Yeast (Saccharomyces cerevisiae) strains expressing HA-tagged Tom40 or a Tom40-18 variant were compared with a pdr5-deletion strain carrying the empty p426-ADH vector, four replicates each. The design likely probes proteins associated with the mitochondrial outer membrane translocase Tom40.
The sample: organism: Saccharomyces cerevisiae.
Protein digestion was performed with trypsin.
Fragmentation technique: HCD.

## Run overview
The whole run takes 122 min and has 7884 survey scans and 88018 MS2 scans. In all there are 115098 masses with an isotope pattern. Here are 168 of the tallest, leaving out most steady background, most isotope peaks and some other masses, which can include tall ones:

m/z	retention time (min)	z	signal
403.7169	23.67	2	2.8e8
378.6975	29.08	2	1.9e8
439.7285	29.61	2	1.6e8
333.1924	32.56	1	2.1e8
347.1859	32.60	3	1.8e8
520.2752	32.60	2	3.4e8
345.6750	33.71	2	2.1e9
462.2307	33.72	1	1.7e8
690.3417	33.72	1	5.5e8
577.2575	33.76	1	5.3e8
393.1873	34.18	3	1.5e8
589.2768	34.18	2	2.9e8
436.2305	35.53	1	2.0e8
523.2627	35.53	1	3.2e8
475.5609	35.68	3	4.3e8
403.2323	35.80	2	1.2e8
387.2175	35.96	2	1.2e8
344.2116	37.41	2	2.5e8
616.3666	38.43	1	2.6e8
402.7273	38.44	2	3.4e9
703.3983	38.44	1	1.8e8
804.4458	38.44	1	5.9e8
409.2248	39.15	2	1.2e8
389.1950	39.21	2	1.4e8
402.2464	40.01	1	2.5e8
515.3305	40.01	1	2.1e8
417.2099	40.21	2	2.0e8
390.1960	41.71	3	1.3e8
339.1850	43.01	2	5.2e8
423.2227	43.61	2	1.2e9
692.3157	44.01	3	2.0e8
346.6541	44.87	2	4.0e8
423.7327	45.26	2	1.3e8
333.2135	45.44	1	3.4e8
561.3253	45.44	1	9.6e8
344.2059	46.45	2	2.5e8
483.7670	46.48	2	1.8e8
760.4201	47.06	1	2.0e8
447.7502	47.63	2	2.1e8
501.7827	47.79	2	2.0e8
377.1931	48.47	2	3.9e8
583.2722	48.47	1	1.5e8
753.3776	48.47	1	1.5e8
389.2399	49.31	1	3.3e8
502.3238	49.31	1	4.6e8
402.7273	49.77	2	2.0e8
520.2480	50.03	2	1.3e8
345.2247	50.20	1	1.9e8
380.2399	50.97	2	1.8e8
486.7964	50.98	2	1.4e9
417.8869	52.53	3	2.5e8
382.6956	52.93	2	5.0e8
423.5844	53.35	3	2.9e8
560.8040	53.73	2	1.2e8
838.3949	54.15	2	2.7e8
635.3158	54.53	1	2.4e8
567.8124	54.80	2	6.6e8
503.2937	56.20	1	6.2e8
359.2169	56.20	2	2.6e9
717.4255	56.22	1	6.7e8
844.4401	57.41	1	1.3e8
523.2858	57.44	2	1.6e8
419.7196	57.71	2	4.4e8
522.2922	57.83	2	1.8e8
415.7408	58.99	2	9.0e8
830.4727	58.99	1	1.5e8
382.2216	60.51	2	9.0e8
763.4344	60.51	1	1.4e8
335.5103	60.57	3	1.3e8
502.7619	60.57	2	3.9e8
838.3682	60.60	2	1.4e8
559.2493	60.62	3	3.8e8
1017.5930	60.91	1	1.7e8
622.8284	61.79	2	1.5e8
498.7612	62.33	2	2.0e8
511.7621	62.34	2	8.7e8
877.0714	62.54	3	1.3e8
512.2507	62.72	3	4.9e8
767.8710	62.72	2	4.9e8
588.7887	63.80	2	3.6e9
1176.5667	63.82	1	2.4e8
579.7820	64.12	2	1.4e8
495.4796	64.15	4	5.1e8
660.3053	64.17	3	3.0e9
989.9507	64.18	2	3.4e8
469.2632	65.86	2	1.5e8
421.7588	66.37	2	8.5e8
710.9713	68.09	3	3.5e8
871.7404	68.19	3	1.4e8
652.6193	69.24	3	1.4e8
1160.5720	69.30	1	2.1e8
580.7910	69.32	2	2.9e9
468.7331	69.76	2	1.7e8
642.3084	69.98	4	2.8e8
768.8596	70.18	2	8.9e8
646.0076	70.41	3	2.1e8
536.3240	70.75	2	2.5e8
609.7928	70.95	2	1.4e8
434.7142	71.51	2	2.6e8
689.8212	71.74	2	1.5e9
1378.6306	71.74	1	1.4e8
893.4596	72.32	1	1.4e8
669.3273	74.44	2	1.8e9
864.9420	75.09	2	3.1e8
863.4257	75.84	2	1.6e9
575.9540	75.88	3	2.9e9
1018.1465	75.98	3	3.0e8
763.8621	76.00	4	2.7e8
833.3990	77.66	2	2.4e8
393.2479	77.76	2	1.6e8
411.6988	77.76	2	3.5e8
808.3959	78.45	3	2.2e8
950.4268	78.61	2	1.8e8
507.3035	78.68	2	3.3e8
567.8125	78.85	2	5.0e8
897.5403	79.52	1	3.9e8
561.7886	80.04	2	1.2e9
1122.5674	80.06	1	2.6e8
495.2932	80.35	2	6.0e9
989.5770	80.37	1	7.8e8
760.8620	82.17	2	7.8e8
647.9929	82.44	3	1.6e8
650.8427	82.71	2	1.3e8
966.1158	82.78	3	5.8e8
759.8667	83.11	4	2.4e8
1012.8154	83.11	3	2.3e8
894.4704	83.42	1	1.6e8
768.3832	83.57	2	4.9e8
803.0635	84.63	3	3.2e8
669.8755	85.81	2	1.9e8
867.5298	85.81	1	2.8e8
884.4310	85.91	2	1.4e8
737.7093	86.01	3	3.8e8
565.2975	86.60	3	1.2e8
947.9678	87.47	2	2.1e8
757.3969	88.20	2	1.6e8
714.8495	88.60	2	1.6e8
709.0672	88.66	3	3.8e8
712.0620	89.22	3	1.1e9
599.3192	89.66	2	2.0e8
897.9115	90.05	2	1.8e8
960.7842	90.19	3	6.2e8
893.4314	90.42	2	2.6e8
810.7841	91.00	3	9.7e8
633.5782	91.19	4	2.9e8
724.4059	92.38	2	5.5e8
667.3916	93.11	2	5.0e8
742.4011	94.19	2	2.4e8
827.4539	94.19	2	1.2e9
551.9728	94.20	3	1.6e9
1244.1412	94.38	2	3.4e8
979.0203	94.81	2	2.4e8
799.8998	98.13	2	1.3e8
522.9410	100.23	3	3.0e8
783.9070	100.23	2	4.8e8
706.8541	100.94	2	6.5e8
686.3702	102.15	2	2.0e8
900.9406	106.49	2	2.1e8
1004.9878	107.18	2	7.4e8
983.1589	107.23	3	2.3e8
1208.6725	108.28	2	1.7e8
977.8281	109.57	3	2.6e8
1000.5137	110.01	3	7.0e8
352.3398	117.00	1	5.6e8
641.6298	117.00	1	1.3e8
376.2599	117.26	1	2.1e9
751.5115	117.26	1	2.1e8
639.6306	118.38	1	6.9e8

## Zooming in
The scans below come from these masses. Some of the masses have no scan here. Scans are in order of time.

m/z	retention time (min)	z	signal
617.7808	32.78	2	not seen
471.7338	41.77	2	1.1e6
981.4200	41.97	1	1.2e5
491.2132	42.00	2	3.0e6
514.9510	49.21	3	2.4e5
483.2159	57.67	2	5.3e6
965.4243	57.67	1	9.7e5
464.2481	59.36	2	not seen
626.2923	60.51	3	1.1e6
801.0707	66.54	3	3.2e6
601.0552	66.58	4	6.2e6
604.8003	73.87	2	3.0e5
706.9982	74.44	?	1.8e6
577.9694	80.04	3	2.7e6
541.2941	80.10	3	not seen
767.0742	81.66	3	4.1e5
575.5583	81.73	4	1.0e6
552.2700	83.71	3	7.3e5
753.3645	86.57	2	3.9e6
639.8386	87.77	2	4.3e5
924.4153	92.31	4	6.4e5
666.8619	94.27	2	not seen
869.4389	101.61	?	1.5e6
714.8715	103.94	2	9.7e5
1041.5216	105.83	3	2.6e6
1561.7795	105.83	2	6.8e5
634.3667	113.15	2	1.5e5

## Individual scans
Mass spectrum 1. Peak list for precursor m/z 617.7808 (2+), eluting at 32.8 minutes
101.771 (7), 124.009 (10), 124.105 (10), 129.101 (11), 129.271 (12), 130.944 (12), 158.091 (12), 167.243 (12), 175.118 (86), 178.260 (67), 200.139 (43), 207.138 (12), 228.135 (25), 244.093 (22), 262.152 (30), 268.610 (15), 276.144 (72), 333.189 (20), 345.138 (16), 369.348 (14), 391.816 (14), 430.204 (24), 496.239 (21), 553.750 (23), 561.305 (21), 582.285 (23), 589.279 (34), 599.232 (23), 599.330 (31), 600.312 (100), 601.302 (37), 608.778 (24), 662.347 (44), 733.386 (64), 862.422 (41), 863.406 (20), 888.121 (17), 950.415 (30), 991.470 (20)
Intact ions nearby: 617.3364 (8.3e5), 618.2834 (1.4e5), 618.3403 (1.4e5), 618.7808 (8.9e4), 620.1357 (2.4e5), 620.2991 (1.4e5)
Proposed peptides:
1. AGDEEATEEKR, 99%
Matched peaks: y1-NH3 (158.091) | y1 (175.118) | b3 (244.093) | y8++ (496.239) | y9++ (553.750) | y4 (561.305) | prec-H2O++ (608.778) | y5 (662.347) | y6 (733.386) | y7 (862.422) | y8 (991.470)

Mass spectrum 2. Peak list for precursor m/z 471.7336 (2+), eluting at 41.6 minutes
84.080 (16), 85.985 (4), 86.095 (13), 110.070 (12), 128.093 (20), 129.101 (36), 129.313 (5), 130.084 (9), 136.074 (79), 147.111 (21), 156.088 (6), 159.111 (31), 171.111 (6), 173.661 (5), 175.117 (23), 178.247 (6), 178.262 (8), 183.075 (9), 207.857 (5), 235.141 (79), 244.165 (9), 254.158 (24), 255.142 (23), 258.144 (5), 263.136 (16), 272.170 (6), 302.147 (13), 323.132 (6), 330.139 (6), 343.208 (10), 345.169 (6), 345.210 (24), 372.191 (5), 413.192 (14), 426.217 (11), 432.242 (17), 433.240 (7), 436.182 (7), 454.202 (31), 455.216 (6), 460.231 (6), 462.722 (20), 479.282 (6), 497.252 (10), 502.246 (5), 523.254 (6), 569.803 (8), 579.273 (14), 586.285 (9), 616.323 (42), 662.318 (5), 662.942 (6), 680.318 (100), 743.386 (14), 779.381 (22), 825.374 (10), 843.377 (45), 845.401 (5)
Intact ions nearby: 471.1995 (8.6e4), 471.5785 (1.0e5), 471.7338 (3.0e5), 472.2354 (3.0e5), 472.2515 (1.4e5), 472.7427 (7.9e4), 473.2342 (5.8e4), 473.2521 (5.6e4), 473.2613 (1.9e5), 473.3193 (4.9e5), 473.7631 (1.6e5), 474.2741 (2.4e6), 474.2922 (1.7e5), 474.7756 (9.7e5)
Proposed peptides:
1. VYTM[+15.9949]SPTK, 99%
Matched peaks: K-NH3 immonium (84.080) | y1-H2O (129.101) | y1-NH3 (130.084) | Y immonium (136.074) | y1 (147.111) | a2 (235.141) | b2 (263.136) | y3 (345.210) | y7-H2O++ (413.192) | y4 (432.242) | prec-H2O++ (462.722) | y5 (579.273) | y6-CH4SO (616.323) | y6-H2O (662.318) | y6 (680.318) | y7-CH4SO (779.381) | y7-H2O (825.374) | y7 (843.377)

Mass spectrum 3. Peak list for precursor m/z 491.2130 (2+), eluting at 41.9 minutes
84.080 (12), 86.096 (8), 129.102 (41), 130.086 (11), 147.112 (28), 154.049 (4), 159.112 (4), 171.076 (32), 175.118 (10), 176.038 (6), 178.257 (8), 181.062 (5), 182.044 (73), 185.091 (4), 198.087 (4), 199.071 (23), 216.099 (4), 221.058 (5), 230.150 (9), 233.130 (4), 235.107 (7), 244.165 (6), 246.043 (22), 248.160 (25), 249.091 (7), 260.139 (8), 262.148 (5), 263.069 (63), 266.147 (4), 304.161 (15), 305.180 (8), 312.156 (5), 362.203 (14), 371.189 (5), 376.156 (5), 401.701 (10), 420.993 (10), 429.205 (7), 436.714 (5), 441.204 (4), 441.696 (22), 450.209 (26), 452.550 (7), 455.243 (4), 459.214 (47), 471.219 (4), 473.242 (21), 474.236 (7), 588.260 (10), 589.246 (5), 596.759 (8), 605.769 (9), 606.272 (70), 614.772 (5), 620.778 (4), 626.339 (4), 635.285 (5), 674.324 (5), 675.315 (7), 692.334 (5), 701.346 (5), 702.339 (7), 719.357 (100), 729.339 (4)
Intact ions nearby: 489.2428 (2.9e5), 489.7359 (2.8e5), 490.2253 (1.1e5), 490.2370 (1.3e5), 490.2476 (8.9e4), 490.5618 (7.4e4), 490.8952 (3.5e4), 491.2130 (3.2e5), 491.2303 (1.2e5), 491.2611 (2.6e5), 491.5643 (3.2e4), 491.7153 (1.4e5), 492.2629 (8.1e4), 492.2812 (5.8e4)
Proposed peptides:
1. DM[+15.9949]LDENTK, 99%
Matched peaks: K-NH3 immonium (84.080) | L/I immonium (86.096) | y1-H2O (129.102) | y1-NH3 (130.086) | y1 (147.112) | internal NT-H2O (198.087) | b2-CH4SO (199.071) | internal NT (216.099) | y2-H2O (230.150) | y2 (248.160) | b2 (263.069) | b3-CH4SO (312.156) | y3 (362.203) | b3 (376.156) | prec-CH4SO++ (459.214) | y5-H2O (588.260) | y5-NH3 (589.246) | y5 (606.272) | y6-H2O (701.346) | y6 (719.357)

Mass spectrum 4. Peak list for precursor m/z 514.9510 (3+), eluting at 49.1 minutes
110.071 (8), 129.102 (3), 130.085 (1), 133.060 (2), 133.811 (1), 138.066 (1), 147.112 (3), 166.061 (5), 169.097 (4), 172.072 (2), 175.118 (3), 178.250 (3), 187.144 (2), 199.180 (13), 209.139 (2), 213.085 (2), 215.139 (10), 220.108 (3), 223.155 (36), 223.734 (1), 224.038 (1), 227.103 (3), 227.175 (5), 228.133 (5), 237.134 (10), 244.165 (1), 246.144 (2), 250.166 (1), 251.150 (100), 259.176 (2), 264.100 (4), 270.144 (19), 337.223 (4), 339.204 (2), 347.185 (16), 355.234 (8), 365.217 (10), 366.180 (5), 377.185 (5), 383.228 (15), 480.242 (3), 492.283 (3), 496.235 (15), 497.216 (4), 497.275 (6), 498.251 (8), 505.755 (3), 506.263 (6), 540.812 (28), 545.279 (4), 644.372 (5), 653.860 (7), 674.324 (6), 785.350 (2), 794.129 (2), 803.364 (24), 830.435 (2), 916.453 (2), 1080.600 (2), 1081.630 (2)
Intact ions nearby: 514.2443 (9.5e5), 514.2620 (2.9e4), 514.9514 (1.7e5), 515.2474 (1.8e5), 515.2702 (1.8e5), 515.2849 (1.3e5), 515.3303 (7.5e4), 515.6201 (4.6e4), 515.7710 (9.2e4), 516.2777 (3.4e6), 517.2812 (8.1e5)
Proposed peptides:
1. VHPEPPNKPGITTR, 90%
Matched peaks: H immonium (110.071) | y1 (175.118) | a2 (209.139) | b2 (237.134) | b7-H2O++ (377.185) | y9++ (492.283) | y10++ (540.812) | y6 (644.372) | y12++ (653.860) | y10 (1080.600)

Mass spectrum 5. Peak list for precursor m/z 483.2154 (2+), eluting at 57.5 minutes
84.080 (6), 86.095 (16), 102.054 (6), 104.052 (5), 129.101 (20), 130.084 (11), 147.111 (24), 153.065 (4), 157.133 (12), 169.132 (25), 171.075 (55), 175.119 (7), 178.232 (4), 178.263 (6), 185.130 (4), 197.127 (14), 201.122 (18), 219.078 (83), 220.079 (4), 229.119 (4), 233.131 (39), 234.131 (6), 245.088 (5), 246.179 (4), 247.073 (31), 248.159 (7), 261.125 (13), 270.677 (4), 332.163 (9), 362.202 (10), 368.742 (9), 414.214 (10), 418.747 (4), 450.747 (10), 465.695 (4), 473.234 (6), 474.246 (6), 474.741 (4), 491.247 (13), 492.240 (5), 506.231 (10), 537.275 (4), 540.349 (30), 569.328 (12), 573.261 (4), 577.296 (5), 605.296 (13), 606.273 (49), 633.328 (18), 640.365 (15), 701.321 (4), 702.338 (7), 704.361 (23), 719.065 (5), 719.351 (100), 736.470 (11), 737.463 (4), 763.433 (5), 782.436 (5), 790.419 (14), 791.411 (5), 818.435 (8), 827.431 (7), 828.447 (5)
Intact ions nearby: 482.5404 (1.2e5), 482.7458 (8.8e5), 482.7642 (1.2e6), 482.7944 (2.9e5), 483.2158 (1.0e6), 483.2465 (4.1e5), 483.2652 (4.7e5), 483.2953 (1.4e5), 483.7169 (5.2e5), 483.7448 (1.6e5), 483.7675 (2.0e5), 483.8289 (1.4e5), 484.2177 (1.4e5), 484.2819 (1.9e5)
Against scan 3, the neutral mass is about 16.00 Da lighter. The peaks in common include scan 3's y1, y2, y3, y5 and y6. Shifted by that mass: that scan's b2 to 247.073.
Proposed peptides:
1. DMLDENTK, 99%
Matched peaks: K-NH3 immonium (84.080) | L/I immonium (86.095) | E immonium (102.054) | M immonium (104.052) | y1-H2O (129.101) | y1-NH3 (130.084) | y1 (147.111) | internal LD-CO (201.122) | a2 (219.078) | internal LD (229.119) | b2 (247.073) | y2 (248.159) | a3 (332.163) | y3 (362.202) | y4-H2O (473.234) | y4 (491.247) | y5 (606.273) | y6-NH3 (702.338) | y6 (719.351)

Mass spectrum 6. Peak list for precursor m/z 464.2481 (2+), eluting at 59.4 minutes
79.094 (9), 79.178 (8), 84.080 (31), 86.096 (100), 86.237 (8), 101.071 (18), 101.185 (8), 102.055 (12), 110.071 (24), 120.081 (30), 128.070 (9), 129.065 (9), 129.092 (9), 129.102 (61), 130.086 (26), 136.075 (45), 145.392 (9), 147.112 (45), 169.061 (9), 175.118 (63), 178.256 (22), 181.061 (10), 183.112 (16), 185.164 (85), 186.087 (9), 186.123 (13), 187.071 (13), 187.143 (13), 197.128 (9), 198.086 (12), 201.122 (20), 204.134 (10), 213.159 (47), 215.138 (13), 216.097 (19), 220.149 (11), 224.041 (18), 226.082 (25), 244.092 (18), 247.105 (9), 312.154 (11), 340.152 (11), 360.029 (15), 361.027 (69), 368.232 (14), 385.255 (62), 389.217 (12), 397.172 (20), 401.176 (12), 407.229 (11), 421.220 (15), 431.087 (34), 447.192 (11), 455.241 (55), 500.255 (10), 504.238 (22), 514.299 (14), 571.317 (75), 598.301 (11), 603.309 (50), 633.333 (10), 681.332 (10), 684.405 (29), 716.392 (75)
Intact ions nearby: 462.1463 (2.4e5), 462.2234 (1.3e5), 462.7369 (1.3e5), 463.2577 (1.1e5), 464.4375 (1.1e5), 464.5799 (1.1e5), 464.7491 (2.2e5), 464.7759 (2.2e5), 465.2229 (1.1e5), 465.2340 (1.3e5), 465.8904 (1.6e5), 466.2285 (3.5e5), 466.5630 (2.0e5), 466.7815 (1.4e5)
Proposed peptides:
1. QDIGEPIR, 99%
Matched peaks: L/I immonium (86.096) | a1 (101.071) | E immonium (102.055) | y1 (175.118) | a2 (216.097) | b2-H2O (226.082) | b2 (244.092) | b3-NH3 (340.152) | y3-NH3 (368.232) | y3 (385.255) | b4-NH3 (397.172) | prec-H2O++ (455.241) | y4 (514.299) | y5 (571.317) | y6 (684.405)
Apparently also in the isolation window: VLIVDNQK (2+, m/z 464.78): y1 (147.112) | b2 (213.159) | y3 (389.217) | y4 (504.238) | y5 (603.309) | y6 (716.392)

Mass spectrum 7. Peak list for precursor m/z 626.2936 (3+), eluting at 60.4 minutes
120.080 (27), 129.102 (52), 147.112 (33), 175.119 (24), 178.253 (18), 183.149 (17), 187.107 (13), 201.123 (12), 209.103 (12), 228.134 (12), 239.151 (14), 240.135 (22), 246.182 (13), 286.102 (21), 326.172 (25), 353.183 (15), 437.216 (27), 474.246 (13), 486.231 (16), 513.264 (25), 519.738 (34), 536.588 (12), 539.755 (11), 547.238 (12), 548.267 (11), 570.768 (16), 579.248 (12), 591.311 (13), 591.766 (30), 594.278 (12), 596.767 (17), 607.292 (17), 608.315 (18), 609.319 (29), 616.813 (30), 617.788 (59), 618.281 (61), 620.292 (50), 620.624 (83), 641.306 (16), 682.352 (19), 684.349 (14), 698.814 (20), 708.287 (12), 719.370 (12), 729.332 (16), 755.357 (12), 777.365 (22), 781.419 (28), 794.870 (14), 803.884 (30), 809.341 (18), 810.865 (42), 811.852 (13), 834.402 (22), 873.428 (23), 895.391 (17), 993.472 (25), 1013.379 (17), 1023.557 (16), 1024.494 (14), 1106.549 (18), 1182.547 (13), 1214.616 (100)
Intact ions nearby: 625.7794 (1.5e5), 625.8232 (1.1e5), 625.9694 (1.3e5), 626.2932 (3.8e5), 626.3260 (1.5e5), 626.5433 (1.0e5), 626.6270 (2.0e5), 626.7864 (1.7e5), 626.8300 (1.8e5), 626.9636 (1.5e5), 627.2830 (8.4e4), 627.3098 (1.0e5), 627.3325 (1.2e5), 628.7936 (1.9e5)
Proposed peptides:
1. QKYEDLEHDQLDSTR, 99%
Matched peaks: b2-H2O++ (120.080) | y1 (175.119) | b2-H2O (239.151) | b2-NH3 (240.135) | y8++ (486.231) | y5 (591.311) | y10++ (607.292) | prec-H2O+++ (620.292) | prec-NH3+++ (620.624) | y6 (719.370) | y12++ (729.332) | b6 (777.365) | y13++ (810.865) | y7 (834.402)

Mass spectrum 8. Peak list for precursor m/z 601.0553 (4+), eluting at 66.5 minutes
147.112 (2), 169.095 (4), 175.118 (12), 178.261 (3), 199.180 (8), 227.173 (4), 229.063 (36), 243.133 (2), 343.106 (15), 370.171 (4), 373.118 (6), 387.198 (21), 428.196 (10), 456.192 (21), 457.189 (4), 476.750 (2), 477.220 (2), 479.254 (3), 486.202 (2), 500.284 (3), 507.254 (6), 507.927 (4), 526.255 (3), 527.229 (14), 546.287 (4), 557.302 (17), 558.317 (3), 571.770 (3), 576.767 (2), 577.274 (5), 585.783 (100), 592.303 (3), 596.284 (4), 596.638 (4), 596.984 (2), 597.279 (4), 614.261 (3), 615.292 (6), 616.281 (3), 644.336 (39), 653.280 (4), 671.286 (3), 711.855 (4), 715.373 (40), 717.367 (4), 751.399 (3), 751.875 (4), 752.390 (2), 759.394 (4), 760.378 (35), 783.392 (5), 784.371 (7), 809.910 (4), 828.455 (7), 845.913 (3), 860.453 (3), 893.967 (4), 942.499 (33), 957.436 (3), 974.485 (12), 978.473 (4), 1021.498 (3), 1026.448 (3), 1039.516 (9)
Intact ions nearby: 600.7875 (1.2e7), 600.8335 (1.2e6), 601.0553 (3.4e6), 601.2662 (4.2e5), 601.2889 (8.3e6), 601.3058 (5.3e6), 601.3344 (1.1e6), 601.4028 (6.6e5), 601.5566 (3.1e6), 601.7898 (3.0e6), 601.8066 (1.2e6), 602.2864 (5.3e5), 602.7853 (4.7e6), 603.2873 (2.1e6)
Proposed peptides:
1. LEDSVAPAVPTETIKEDSDEKK, 90%
Matched peaks: y1 (147.112) | b2 (243.133) | y13+++ (507.254) | b5-H2O (526.255) | y9++ (546.287) | b6-H2O (597.279) | b6 (615.292) | y12++ (711.855) | y13-NH3++ (751.875) | y13++ (760.378) | b8 (783.392) | y14++ (809.910) | y16++ (893.967) | y8 (978.473)

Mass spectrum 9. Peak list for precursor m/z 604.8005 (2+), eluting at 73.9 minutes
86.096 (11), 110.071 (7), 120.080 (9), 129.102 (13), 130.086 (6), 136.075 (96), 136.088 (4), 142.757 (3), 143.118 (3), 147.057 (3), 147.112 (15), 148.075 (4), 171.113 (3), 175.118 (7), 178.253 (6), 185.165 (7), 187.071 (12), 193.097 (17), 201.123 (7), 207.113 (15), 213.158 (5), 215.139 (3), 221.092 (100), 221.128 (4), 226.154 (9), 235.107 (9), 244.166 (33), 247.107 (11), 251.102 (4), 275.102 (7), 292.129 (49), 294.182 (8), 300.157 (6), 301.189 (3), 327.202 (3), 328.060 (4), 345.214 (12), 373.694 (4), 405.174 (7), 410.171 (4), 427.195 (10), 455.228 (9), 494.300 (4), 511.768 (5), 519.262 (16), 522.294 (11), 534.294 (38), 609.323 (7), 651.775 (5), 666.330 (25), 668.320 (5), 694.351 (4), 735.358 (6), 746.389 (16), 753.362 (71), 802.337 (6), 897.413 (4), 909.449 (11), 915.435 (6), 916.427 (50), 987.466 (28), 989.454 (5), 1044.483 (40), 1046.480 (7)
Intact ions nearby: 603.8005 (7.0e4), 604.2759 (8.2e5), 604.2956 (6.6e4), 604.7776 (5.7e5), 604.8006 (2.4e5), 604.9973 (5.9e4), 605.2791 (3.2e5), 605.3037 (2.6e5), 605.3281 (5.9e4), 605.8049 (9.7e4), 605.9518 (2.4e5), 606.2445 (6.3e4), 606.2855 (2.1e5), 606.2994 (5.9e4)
Proposed peptides:
1. GELYHDSIFK, 99%
Matched peaks: L/I immonium (86.096) | H immonium (110.071) | F immonium (120.080) | y1-H2O (129.102) | y1-NH3 (130.086) | Y immonium (136.075) | y1 (147.112) | b2 (187.071) | y2 (294.182) | b3 (300.157) | y6++ (373.694) | y7++ (455.228) | y4 (494.300) | y8++ (511.768) | y5 (609.323) | y6 (746.389) | b7 (802.337) | b8-H2O (897.413) | y7 (909.449) | b8 (915.435) | b9-H2O (1044.483)

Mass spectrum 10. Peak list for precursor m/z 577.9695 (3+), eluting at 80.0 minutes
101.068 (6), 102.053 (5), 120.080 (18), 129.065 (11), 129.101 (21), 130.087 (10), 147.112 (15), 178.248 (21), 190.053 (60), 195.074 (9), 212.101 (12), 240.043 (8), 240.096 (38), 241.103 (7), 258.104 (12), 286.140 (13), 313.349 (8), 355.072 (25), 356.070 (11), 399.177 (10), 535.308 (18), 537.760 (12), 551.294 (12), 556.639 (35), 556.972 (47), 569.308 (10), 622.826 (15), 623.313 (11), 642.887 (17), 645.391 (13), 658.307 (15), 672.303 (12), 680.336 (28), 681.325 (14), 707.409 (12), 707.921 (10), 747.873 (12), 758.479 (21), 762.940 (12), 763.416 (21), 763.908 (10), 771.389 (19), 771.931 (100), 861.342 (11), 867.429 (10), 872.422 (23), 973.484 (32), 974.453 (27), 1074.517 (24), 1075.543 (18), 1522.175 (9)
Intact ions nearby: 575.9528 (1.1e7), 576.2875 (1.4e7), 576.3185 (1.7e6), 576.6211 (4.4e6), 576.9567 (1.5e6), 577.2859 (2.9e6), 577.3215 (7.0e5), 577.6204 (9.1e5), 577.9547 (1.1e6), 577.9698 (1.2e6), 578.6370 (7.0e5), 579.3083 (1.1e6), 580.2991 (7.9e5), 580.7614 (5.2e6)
Proposed peptides:
1. [+42.0106]-M[+15.9949]EEQREILEQLKK, 99%
Matched peaks: y1-H2O (129.101) | y1-NH3 (130.087) | y1 (147.112) | b1 (190.053) | prec-CH4SO+++ (556.639) | prec-CH4SO+++ isotope (556.972) | y10++ (642.887) | y5 (645.391) | y11++ (707.409) | y6 (758.479) | y12-NH3++ (763.416) | y12++ (771.931) | b6 (861.342)

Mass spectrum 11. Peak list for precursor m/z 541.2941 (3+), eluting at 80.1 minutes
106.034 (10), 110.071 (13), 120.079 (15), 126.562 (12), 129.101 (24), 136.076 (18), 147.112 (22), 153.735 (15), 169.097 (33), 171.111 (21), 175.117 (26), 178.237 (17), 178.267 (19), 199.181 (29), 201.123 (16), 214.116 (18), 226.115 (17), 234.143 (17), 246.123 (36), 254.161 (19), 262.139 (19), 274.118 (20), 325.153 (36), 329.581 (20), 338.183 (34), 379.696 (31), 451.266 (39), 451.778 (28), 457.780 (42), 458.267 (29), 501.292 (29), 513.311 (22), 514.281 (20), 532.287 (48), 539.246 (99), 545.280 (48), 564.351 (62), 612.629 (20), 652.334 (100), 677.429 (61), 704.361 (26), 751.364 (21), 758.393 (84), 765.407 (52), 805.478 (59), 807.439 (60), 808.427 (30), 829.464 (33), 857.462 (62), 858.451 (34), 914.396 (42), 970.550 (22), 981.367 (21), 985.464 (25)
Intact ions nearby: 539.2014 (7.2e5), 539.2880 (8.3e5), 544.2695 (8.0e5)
Proposed peptides:
1. RPYQVNVLIGGYDK, 99%
Matched peaks: y1-H2O (129.101) | Y immonium (136.076) | y1 (147.112) | b2 (254.161) | y2 (262.139) | b6++ (379.696) | y5 (539.246) | b4 (545.280) | y6 (652.334) | b6 (758.393) | y7 (765.407) | a7 (829.464) | b7 (857.462) | b8 (970.550)

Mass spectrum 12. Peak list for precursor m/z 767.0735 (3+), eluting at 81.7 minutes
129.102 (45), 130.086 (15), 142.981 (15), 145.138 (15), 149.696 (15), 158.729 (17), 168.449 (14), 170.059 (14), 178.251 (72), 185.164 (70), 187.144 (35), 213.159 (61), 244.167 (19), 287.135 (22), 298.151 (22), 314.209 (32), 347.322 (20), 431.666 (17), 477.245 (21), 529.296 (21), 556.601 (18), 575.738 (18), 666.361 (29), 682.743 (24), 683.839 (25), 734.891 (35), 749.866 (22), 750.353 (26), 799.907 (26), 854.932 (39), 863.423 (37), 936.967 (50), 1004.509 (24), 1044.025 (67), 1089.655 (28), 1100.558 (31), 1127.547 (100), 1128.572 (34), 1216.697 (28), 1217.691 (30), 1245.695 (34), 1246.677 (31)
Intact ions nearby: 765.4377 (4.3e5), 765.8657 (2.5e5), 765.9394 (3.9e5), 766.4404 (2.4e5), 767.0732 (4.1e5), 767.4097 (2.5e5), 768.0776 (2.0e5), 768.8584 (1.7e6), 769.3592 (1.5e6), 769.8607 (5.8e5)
Proposed peptides:
1. VLTLFQVDQKPSNYHGPIDK, 90%
Matched peaks: y1-H2O (129.102) | y1-NH3 (130.086) | a2 (185.164) | b2 (213.159) | b3 (314.209) | y5 (529.296) | y6 (666.361) | y12-NH3++ (683.839) | y13++ (749.866) | y15-NH3++ (854.932) | y15++ (863.423) | y16++ (936.967) | y18++ (1044.025) | y19++ (1100.558) | y10 (1127.547)

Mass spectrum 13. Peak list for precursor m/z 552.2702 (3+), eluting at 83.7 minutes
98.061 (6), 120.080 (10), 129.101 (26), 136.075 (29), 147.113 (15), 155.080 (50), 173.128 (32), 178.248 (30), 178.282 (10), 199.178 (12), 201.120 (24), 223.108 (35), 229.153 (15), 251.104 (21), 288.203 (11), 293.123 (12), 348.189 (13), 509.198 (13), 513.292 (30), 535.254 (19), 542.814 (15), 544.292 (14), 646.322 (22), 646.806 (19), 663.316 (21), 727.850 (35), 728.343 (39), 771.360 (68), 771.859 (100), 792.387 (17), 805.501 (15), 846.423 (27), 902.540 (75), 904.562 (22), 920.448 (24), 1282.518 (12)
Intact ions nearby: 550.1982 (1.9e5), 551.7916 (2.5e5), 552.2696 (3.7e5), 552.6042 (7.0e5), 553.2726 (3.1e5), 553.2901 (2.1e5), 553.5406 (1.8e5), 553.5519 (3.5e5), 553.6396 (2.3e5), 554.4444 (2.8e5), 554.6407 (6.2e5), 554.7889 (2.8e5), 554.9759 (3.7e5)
Proposed peptides:
1. ISYEEIEKWESNK, 99%
Matched peaks: y1-H2O (129.101) | Y immonium (136.075) | y1 (147.113) | a2 (173.128) | b2 (201.120) | y3 (348.189) | y10++ (646.322) | y5 (663.316) | y11++ (727.850) | y12++ (771.360) | y12++ isotope (771.859) | y7 (920.448)

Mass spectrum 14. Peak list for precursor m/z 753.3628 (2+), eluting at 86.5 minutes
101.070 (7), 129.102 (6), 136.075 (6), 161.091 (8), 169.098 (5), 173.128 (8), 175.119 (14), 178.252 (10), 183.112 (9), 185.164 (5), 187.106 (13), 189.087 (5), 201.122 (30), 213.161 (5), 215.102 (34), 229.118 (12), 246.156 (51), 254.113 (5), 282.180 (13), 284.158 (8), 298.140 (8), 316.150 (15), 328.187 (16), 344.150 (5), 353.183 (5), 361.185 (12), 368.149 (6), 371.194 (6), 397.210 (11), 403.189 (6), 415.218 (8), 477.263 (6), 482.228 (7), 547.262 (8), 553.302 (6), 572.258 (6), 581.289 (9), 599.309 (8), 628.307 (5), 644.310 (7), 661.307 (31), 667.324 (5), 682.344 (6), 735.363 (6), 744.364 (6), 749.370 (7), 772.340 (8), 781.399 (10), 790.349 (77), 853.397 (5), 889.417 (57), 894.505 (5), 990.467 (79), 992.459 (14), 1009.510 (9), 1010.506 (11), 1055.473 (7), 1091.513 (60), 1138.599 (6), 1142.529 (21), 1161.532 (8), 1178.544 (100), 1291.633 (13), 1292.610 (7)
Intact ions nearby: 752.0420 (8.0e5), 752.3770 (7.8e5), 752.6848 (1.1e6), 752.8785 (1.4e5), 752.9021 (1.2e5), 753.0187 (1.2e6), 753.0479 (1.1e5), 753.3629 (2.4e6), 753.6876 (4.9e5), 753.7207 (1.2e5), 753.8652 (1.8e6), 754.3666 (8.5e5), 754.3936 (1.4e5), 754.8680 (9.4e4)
Proposed peptides:
1. VDISTTVENWDAR, 99%
Matched peaks: internal ST-CO (161.091) | internal IS-CO (173.128) | y1 (175.119) | internal IS-H2O (183.112) | a2 (187.106) | internal ST (189.087) | internal IS (201.122) | b2 (215.102) | internal DI (229.118) | y2 (246.156) | internal DIS-H2O (298.140) | internal DIS (316.150) | b3 (328.187) | y3 (361.185) | b4-H2O (397.210) | b4 (415.218) | y4 (547.262) | b6-H2O (599.309) | y5 (661.307) | prec-H2O++ (744.364) | y6-H2O (772.340) | y6 (790.349) | y7 (889.417) | y8 (990.467) | y9 (1091.513) | y10 (1178.544) | y11 (1291.633)

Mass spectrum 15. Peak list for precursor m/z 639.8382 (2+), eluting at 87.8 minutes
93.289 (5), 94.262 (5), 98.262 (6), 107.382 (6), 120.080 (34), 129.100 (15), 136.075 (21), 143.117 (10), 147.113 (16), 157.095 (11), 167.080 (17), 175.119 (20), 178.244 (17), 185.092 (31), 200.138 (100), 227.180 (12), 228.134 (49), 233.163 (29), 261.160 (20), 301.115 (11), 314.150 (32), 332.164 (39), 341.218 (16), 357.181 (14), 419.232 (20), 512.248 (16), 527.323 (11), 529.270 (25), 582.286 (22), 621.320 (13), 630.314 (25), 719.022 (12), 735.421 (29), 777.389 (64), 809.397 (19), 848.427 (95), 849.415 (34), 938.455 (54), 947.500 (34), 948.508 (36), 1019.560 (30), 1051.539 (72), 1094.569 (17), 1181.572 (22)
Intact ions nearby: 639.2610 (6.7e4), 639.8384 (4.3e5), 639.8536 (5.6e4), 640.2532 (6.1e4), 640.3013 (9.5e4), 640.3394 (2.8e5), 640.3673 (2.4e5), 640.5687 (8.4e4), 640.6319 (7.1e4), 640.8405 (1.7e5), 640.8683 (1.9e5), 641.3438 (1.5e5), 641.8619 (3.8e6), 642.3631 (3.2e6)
Proposed peptides:
1. NIIENLYSNAK, 99%
Matched peaks: Y immonium (136.075) | y1 (147.113) | a2 (200.138) | b2 (228.134) | b3 (341.218) | y5 (582.286) | y8 (938.455) | y9 (1051.539)

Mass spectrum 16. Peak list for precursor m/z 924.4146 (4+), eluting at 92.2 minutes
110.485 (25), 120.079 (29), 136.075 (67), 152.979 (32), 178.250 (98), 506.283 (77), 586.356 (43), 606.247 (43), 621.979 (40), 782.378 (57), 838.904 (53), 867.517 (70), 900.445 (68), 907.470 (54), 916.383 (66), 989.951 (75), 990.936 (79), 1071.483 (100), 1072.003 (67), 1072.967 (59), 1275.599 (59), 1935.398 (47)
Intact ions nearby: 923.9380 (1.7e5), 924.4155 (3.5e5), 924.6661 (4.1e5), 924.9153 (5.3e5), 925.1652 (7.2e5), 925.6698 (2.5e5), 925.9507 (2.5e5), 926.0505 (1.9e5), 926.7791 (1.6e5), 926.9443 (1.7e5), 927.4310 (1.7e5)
Proposed peptides:
1. LSENEAM[+15.9949]IYTNDGVYGNMNC[+71.0371]ILFDHQEPHPR, 60%
Matched peaks: F immonium (120.079) | Y immonium (136.075) | y4 (506.283) | y13++ (838.904) | y7 (900.445) | y16++ (989.951) | y17++ (1071.483)

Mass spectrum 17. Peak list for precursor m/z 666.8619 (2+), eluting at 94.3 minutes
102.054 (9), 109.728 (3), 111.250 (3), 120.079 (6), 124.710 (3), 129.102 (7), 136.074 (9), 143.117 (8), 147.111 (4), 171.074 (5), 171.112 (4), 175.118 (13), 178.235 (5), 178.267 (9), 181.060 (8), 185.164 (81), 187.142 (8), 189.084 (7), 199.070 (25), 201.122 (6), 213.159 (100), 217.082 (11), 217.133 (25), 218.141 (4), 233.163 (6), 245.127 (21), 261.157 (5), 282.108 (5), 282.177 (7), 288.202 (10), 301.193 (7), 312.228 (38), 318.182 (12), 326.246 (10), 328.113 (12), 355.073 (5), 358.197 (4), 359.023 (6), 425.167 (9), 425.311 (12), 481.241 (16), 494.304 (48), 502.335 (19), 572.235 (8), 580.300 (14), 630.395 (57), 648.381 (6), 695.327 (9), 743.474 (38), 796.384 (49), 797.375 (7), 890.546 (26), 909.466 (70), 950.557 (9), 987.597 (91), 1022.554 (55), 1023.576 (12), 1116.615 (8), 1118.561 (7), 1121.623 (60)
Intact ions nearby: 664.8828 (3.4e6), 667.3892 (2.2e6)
Proposed peptides:
1. ESEPFIQTIIR, 99%
Matched peaks: a1 (102.054) | F immonium (120.079) | y1 (175.118) | a2 (189.084) | b2-H2O (199.070) | b2 (217.082) | y2 (288.202) | b3-H2O (328.113) | b4-H2O (425.167) | y8++ (494.304) | y4 (502.335) | b5-H2O (572.235) | y5 (630.395) | y6 (743.474) | y7 (890.546) | y8 (987.597)
Apparently also in the isolation window: VIVILTDVYGNK (2+, m/z 667.39): b2 (213.159) | y2 (261.157) | b3 (312.228) | b4 (425.311) | y4 (481.241) | y7 (796.384) | y8 (909.466) | y9 (1022.554) | y10 (1121.623)

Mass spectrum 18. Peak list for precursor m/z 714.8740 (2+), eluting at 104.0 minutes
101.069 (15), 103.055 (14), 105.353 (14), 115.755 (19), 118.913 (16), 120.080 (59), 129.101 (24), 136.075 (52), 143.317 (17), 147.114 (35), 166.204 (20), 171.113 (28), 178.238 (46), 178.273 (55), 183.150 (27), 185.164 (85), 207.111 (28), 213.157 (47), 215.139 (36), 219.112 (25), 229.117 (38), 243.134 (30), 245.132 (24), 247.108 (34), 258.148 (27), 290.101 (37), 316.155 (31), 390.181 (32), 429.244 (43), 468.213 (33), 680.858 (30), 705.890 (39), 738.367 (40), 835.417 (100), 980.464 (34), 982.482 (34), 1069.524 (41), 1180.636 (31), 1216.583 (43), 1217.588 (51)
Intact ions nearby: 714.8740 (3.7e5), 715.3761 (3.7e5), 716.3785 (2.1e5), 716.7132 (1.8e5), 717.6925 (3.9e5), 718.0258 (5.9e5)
Proposed peptides:
1. VLFSFPYEIEGK, 99%
Matched peaks: F immonium (120.080) | y1-H2O (129.101) | Y immonium (136.075) | y1 (147.114) | a2 (185.164) | b2 (213.157) | internal EI-CO (215.139) | internal EI (243.134) | y3-NH3 (316.155) | b4-H2O (429.244) | y6 (738.367) | y7 (835.417) | y8 (982.482) | y9 (1069.524) | y10 (1216.583) | y10 isotope (1217.588)

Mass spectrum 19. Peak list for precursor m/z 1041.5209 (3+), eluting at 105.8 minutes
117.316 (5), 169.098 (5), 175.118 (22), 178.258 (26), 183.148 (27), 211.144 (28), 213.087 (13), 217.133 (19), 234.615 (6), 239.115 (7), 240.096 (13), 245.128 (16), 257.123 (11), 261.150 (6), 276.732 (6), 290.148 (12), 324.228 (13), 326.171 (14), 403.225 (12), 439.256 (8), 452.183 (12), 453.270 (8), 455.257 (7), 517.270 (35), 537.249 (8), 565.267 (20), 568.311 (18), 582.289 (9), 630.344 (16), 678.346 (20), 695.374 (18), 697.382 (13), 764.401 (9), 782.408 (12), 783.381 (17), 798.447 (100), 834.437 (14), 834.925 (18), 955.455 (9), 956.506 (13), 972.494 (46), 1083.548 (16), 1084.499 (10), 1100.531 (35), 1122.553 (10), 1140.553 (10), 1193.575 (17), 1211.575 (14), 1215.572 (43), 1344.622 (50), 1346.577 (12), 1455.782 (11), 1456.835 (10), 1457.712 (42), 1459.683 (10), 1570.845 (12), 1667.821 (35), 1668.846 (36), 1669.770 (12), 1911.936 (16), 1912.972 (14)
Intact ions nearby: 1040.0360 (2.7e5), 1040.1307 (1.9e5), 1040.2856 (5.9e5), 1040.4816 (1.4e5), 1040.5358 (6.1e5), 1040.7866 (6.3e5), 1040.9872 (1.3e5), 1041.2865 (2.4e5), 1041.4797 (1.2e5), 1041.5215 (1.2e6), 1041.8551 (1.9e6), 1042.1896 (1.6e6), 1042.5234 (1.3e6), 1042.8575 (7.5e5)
Proposed peptides:
1. QQPDLLSEQTAPFPILEDQC[+71.0371]PALNLDR, 90%
Matched peaks: internal AP (169.098) | y1 (175.118) | internal PI-CO (183.148) | internal PI (211.144) | internal PD (213.087) | internal PF-CO (217.133) | b2-H2O (239.115) | b2-NH3 (240.096) | internal PF (245.128) | b2 (257.123) | y2 (290.148) | internal PIL (324.228) | internal PDL (326.171) | y3 (403.225) | internal PDLL (439.256) | b4-NH3 (452.183) | internal PILE (453.270) | y4 (517.270) | b5-NH3 (565.267) | b5 (582.289) | b6-NH3 (678.346) | b6 (695.374) | b7-H2O (764.401) | b7 (782.408) | y7 (798.447) | y14++ (834.437) | y8-NH3 (955.455) | y8 (972.494) | y9 (1100.531) | b10-H2O (1122.553) | b10 (1140.553) | b11-H2O (1193.575) | b11 (1211.575) | y10 (1215.572) | y11 (1344.622) | y12 (1457.712) | y14 (1667.821) | y16 (1911.936)

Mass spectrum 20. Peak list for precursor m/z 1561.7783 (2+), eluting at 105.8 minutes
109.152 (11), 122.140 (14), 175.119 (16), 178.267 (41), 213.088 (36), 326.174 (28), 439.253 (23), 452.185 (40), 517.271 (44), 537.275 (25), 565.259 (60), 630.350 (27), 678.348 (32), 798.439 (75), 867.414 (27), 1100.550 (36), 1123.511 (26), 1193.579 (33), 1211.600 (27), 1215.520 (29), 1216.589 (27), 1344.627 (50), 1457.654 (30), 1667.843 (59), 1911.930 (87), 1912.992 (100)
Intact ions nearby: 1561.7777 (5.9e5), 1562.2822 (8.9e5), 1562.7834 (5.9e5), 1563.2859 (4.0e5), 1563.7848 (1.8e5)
The same neutral mass as scan 19, at another charge and at about the same time. Shared peaks include that scan's b11, y1, y4, y7, y9, y11, y14 and y16.
Proposed peptides:
1. QQPDLLSEQTAPFPILEDQC[+71.0371]PALNLDR, 90%
Matched peaks: y1 (175.119) | internal PD (213.088) | internal PDL (326.174) | internal PDLL (439.253) | b4-NH3 (452.185) | y4 (517.271) | b5-NH3 (565.259) | y5 (630.350) | b6-NH3 (678.348) | y7 (798.439) | y9 (1100.550) | b10-NH3 (1123.511) | b11-H2O (1193.579) | b11 (1211.600) | y11 (1344.627) | y14 (1667.843) | y16 (1911.930)

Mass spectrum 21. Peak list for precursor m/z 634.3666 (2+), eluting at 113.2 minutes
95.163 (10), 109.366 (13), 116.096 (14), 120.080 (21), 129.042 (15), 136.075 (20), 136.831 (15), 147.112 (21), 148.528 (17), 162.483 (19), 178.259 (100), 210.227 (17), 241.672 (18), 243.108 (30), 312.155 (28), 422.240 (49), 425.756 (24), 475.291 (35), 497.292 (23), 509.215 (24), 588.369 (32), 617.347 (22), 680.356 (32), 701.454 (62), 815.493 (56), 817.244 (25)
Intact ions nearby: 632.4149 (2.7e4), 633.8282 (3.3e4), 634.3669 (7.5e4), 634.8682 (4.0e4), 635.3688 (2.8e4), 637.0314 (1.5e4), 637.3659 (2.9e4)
Proposed peptides:
1. [-17.0265]-QDILNLIQSLK, 99%
Matched peaks: y1 (147.112) | a3 (312.155) | y4 (475.291) | y5 (588.369) | b6 (680.356) | y6 (701.454) | y7 (815.493)

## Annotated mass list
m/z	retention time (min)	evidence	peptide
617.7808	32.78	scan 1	AGDEEATEEKR
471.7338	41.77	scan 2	VYTM[+15.9949]SPTK
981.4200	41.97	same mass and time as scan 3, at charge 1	DM[+15.9949]LDENTK
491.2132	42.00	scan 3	DM[+15.9949]LDENTK
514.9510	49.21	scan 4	VHPEPPNKPGITTR
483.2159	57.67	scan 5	DMLDENTK
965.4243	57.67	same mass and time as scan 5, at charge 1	DMLDENTK
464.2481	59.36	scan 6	QDIGEPIR
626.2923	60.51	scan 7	QKYEDLEHDQLDSTR
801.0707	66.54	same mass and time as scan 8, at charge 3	LEDSVAPAVPTETIKEDSDEKK
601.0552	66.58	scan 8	LEDSVAPAVPTETIKEDSDEKK
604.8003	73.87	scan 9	GELYHDSIFK
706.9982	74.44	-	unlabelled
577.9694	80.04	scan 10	[+42.0106]-M[+15.9949]EEQREILEQLKK
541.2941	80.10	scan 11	RPYQVNVLIGGYDK
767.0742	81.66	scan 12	VLTLFQVDQKPSNYHGPIDK
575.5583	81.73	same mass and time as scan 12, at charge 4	VLTLFQVDQKPSNYHGPIDK
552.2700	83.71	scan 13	ISYEEIEKWESNK
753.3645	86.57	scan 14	VDISTTVENWDAR
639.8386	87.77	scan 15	NIIENLYSNAK
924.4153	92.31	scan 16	LSENEAM[+15.9949]IYTNDGVYGNMNC[+71.0371]ILFDHQEPHPR (uncertain)
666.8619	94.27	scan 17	ESEPFIQTIIR
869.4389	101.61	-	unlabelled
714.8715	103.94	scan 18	VLFSFPYEIEGK
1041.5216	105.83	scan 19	QQPDLLSEQTAPFPILEDQC[+71.0371]PALNLDR
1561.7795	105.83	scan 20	QQPDLLSEQTAPFPILEDQC[+71.0371]PALNLDR
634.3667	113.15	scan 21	[-17.0265]-QDILNLIQSLK